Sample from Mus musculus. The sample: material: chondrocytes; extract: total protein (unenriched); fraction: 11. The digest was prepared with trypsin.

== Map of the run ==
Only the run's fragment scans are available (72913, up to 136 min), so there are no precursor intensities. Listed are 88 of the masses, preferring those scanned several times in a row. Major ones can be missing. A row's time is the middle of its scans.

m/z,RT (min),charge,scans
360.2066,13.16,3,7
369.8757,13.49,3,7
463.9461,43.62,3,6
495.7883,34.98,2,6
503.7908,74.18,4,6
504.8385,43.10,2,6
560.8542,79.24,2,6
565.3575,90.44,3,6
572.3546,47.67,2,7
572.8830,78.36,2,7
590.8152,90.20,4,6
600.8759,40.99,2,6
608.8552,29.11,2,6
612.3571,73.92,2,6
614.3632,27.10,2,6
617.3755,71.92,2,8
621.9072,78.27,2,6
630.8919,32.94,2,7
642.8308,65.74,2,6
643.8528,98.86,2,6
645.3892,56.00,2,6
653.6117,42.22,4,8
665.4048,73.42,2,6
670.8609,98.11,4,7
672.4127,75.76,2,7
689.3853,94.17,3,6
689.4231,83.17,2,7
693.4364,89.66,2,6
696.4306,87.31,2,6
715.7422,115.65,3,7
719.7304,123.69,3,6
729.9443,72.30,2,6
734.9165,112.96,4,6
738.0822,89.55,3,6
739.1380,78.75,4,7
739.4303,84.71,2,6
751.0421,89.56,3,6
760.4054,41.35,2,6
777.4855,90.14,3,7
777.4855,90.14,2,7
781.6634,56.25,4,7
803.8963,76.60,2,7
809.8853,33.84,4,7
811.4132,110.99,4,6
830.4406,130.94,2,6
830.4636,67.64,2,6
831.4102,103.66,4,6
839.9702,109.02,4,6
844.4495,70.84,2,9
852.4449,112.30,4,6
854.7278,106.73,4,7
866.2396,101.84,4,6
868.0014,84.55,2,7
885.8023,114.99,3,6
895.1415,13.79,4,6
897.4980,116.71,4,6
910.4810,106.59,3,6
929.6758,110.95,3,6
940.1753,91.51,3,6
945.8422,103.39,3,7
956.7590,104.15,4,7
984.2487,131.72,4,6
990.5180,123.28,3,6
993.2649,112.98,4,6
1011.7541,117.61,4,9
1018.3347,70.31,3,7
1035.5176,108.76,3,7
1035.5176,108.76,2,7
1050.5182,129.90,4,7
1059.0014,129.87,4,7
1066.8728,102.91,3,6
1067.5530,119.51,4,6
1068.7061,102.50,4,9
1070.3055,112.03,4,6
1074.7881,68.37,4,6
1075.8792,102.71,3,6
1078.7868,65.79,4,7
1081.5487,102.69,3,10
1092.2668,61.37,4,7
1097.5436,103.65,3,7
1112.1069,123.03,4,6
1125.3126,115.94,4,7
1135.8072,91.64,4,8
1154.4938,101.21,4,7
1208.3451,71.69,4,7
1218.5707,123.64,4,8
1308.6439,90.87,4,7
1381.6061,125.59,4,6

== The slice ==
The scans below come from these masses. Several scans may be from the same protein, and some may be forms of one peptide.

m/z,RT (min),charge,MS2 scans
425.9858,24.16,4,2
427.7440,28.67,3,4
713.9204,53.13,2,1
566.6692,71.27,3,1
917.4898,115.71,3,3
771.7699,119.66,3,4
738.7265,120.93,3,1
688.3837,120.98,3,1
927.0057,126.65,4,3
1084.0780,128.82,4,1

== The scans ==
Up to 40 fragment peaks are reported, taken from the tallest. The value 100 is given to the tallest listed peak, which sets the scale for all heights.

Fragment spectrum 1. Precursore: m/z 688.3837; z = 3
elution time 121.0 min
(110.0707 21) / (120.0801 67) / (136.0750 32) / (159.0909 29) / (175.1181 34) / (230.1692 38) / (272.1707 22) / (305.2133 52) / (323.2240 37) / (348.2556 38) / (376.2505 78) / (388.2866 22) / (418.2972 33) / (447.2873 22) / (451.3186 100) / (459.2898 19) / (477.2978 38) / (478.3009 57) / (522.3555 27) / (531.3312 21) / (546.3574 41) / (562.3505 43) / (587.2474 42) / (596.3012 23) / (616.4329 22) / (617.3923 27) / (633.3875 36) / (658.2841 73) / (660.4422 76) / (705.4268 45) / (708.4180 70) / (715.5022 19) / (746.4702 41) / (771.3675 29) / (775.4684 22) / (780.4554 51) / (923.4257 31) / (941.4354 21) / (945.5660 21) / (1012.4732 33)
Candidates, best first:
1. [TMTpro]-C[Trioxidation]MALSTAILVGEAK[TMTpro]: 0.40
Source protein: Methylmalonate-semialdehyde/malonate-semialdehyde dehydrogenase [acylating], mitochondrial (Aldh6a1, Q9EQ20), if the peptide is right
Explained peaks: 305.2133 is whole tag, 451.3186 is y1, 522.3555 is y2, 587.2474 is b2, 633.3875 is y3-18, 658.2841 is b3, 708.4180 is y4, 771.3675 is b4, 941.4354 is b6-18, 1012.4732 is b7-18

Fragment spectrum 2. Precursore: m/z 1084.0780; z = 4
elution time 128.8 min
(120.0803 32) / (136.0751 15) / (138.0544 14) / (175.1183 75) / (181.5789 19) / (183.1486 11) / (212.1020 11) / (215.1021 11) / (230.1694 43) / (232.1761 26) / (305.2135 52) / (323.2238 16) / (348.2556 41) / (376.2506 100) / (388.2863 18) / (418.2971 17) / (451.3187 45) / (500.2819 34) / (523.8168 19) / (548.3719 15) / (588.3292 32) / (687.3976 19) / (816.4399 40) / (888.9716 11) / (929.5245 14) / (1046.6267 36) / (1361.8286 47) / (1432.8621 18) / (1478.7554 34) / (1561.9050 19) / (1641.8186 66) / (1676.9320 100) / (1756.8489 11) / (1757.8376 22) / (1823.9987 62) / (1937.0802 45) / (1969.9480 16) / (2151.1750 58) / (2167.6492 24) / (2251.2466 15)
Candidates, best first:
1. [TMTpro]-APDVELK[TMTpro]AEDFIVDVINVDYGMEDK[TMTpro]NPIDR with an M+1 precursor: 0.99
Source protein: Deoxynucleoside triphosphate triphosphohydrolase SAMHD1 (Samhd1, Q60710)
Explained peaks: 120.0803 is F immonium, 136.0751 is Y immonium, 175.1183 is y1, 212.1020 is internal NP, 215.1021 is internal DV, 305.2135 is whole tag, 348.2556 is a1, 376.2506 is b1, 500.2819 is y4, 523.8168 is y6(2+), 588.3292 is b3, 687.3976 is b4, 816.4399 is b5, 929.5245 is b6, 1046.6267 is y6, 1361.8286 is b7, 1432.8621 is b8, 1478.7554 is y10, 1561.9050 is b9, 1641.8186 is y11, 1676.9320 is b10, 1756.8489 is y12, 1757.8376 is y12 isotope, 1823.9987 is b11, 1937.0802 is b12, 1969.9480 is y14, 2151.1750 is b14

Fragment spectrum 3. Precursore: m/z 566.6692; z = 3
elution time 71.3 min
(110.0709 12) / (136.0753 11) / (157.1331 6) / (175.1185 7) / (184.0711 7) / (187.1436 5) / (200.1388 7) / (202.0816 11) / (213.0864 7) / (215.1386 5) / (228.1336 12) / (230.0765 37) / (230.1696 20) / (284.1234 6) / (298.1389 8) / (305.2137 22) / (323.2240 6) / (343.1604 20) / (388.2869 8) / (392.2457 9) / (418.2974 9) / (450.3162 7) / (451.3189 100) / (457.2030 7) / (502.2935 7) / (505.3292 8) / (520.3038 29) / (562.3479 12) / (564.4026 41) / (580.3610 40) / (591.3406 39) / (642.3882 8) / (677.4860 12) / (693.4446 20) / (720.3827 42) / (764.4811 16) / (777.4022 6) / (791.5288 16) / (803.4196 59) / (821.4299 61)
Candidates, best first:
1. [TMTpro]-SQAETIALEK[TMTpro]: 0.99
Source protein: Homeobox protein cut-like 1 (Cux1, P53564)
Explained peaks: 187.1436 is internal TI-28, 215.1386 is internal TI, 305.2137 is whole tag, 392.2457 is b1, 451.3189 is y1, 502.2935 is b2-18, 520.3038 is b2, 562.3479 is y2-18, 580.3610 is y2, 591.3406 is b3, 693.4446 is y3, 720.3827 is b4, 764.4811 is y4, 803.4196 is b5-18, 821.4299 is b5

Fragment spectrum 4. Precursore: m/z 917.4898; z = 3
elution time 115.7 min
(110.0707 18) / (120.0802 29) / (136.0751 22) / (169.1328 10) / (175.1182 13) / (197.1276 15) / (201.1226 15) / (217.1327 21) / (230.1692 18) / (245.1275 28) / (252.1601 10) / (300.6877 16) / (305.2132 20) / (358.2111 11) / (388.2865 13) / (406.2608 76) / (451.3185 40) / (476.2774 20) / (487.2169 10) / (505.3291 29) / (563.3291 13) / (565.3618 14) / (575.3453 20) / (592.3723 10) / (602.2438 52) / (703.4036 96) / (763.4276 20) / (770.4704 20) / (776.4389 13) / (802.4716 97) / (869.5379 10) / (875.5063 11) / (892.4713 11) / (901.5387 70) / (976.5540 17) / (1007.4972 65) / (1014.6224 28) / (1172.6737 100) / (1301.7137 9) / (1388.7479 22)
Candidates, best first:
1. [TMTpro]-TPPYEDLEISEPVTVNVFLQR: 0.99
Source protein: Transcription factor RelB (Relb, Q04863)
Explained peaks: 120.0802 is F immonium, 136.0751 is Y immonium, 175.1182 is y1, 305.2132 is whole tag, 406.2608 is b1, 487.2169 is internal PPYE, 563.3291 is y4, 602.2438 is internal PPYED, 763.4276 is b4, 776.4389 is y6, 875.5063 is y7, 892.4713 is b5, 976.5540 is y8, 1007.4972 is b6, 1172.6737 is y10, 1301.7137 is y11, 1388.7479 is y12

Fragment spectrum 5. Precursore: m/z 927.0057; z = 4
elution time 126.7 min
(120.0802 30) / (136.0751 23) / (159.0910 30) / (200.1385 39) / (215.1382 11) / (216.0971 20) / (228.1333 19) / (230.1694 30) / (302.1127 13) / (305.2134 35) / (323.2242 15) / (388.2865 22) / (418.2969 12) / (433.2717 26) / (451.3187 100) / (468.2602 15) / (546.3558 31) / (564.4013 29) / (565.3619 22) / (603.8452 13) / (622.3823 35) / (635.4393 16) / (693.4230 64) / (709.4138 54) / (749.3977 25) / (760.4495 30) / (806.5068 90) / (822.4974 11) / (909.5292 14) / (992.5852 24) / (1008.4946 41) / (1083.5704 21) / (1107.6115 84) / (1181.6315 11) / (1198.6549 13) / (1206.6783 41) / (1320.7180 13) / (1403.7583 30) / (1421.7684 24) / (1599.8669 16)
Candidates, best first:
1. [TMTpro]-QIFLWDVNTLTALTASNNTVTTSSLSGNK[TMTpro]: 0.99
Source protein: WD repeat-containing protein 48 (Wdr48, Q8BH57)
Explained peaks: 120.0802 is F immonium, 159.0910 is W immonium, 215.1382 is internal TL, 216.0971 is internal NT, 302.1127 is internal WD, 305.2134 is whole tag, 433.2717 is b1, 451.3187 is y1, 546.3558 is b2, 565.3619 is y2, 622.3823 is y3, 693.4230 is b3, 709.4138 is y4, 806.5068 is b4, 822.4974 is y5, 909.5292 is y6, 992.5852 is b5, 1107.6115 is b6, 1181.6315 is y9-17, 1198.6549 is y9, 1206.6783 is b7, 1320.7180 is b8, 1403.7583 is b9-18, 1421.7684 is b9

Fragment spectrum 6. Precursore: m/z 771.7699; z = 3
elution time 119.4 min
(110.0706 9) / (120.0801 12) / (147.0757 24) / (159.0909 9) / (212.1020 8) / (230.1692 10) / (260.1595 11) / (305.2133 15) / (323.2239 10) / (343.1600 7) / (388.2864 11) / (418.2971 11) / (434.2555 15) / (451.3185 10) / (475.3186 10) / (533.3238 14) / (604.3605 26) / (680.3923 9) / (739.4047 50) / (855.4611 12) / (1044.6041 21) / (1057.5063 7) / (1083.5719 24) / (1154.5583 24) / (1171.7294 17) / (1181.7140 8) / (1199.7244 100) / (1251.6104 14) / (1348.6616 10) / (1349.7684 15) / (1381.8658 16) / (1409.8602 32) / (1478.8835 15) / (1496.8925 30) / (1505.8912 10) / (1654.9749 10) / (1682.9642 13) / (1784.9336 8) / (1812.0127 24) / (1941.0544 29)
Candidates, best first:
1. [TMTpro]-EVFSK[TMTpro]PISWEELLQ: 0.99
Source protein: Striatin-interacting protein 1 (Strip1, Q8C079)
Explained peaks: 120.0801 is F immonium, 147.0757 is y1, 159.0909 is W immonium, 260.1595 is y2, 305.2133 is whole tag, 434.2555 is b1, 533.3238 is b2, 680.3923 is b3, 1171.7294 is a5, 1181.7140 is b5-18, 1199.7244 is b5, 1381.8658 is a7, 1409.8602 is b7, 1478.8835 is b8-18, 1496.8925 is b8, 1654.9749 is a9, 1682.9642 is b9, 1812.0127 is b10, 1941.0544 is b11

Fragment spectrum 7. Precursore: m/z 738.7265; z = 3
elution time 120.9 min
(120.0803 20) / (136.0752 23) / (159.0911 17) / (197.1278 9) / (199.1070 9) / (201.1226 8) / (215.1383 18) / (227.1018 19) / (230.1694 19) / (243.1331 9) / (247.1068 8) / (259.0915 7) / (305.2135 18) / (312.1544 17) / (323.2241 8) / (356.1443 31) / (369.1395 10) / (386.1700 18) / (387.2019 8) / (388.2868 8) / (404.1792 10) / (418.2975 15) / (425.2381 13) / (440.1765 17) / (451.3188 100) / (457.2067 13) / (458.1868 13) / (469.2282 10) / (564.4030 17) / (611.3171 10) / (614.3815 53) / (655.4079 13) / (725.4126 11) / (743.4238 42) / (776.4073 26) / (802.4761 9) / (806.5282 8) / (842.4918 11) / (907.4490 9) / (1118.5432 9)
Candidates, best first:
1. EISLWFQPEELVEYK[TMTpro]: 0.90
Source protein: Nucleoside diphosphate kinase A (Nme1, P15532)
Explained peaks: 120.0803 is F immonium, 136.0752 is Y immonium, 159.0911 is W immonium, 199.1070 is internal PE-28, 201.1226 is internal IS, 215.1383 is a2, 227.1018 is internal PE, 243.1331 is b2, 259.0915 is internal EE, 305.2135 is whole tag, 312.1544 is b3-18, 356.1443 is internal PEE, 387.2019 is internal SLW, 425.2381 is b4-18, 451.3188 is y1, 469.2282 is internal PEEL, 611.3171 is b5-18, 614.3815 is y2, 725.4126 is y3-18, 743.4238 is y3, 842.4918 is y4

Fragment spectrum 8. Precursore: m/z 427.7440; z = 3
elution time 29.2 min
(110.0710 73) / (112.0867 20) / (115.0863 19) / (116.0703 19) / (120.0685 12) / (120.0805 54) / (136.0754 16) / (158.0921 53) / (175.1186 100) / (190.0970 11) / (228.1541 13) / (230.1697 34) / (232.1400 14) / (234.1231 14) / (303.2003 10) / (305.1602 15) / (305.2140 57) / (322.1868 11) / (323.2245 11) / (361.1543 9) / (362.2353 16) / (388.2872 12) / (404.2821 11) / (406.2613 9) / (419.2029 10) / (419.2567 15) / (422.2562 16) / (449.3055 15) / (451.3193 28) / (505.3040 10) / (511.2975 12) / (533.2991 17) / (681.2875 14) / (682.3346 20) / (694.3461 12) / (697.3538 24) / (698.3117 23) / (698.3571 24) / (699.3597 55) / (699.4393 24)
Candidates, best first: no confident match

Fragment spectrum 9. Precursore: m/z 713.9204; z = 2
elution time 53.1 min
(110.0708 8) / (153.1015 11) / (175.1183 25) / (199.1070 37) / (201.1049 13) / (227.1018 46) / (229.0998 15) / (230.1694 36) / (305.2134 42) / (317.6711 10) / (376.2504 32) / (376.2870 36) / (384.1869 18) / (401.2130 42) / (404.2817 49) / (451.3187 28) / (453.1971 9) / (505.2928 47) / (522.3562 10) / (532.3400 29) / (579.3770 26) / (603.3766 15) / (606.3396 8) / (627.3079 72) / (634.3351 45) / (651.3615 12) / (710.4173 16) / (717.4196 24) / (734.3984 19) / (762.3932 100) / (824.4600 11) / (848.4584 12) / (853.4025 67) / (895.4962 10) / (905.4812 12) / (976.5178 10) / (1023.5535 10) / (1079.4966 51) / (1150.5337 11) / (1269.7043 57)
Candidates, best first:
1. [TMTpro]-VQANMGAK[TMTpro]: 0.99
Source protein: Methylmalonate-semialdehyde/malonate-semialdehyde dehydrogenase [acylating], mitochondrial (Aldh6a1, Q9EQ20)
Explained peaks: 305.2134 is whole tag, 376.2870 is a1, 404.2817 is b1, 451.3187 is y1, 522.3562 is y2, 532.3400 is b2, 579.3770 is y3, 603.3766 is b3, 710.4173 is y4, 717.4196 is b4, 824.4600 is y5, 848.4584 is b5, 895.4962 is y6, 905.4812 is b6, 976.5178 is b7, 1023.5535 is y7

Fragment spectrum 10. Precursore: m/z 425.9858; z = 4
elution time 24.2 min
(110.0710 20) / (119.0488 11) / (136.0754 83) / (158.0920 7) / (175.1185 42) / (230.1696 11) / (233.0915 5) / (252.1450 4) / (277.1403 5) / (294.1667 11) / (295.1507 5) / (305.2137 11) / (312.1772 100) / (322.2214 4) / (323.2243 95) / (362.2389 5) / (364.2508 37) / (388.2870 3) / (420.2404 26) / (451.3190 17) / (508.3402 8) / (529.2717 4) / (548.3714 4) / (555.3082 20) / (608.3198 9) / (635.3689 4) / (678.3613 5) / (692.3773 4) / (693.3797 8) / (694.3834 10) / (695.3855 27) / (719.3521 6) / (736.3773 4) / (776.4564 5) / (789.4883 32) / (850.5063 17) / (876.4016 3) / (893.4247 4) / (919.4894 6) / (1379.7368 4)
Candidates, best first: none found

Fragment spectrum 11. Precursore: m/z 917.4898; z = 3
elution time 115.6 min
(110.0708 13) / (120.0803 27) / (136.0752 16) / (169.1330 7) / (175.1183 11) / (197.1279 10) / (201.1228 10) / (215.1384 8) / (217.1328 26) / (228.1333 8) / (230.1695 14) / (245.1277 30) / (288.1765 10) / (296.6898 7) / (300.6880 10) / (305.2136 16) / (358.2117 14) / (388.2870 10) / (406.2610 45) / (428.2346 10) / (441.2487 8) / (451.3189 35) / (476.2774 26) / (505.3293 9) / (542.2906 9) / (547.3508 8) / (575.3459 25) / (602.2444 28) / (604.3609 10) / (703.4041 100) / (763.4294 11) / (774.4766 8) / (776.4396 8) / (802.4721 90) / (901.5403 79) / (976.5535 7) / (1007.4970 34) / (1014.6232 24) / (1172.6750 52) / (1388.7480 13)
Same precursor as scan 4 and at about the same time. Shared peaks include that scan's b1, b4, b6, y1, y6, y8, y10 and y12.
Candidates, best first:
1. [TMTpro]-TPPYEDLEISEPVTVNVFLQR: 0.90
Source protein: Transcription factor RelB (Relb, Q04863)
Explained peaks: 120.0803 is F immonium, 136.0752 is Y immonium, 175.1183 is y1, 305.2136 is whole tag, 406.2610 is b1, 602.2444 is internal PPYED, 763.4294 is b4, 776.4396 is y6, 976.5535 is y8, 1007.4970 is b6, 1172.6750 is y10, 1388.7480 is y12

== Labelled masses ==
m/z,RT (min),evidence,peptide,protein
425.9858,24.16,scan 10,unassigned,-
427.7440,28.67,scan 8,unassigned,-
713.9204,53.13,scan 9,[TMTpro]-VQANMGAK[TMTpro],Aldh6a1
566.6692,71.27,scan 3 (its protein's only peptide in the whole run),[TMTpro]-SQAETIALEK[TMTpro],Cux1 (rests on one peptide)
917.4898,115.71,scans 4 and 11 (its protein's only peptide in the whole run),[TMTpro]-TPPYEDLEISEPVTVNVFLQR,Relb (rests on one peptide)
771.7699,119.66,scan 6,[TMTpro]-EVFSK[TMTpro]PISWEELLQ,Strip1
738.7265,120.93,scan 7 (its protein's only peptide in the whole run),EISLWFQPEELVEYK[TMTpro],Nme1 (rests on one peptide)
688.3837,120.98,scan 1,[TMTpro]-C[Trioxidation]MALSTAILVGEAK[TMTpro] (only a guess),"Aldh6a1, if the peptide is right"
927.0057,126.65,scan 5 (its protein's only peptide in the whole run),[TMTpro]-QIFLWDVNTLTALTASNNTVTTSSLSGNK[TMTpro],Wdr48 (rests on one peptide)
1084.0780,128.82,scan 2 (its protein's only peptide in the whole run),[TMTpro]-APDVELK[TMTpro]AEDFIVDVINVDYGMEDK[TMTpro]NPIDR with an M+1 precursor,Samhd1 (rests on one peptide)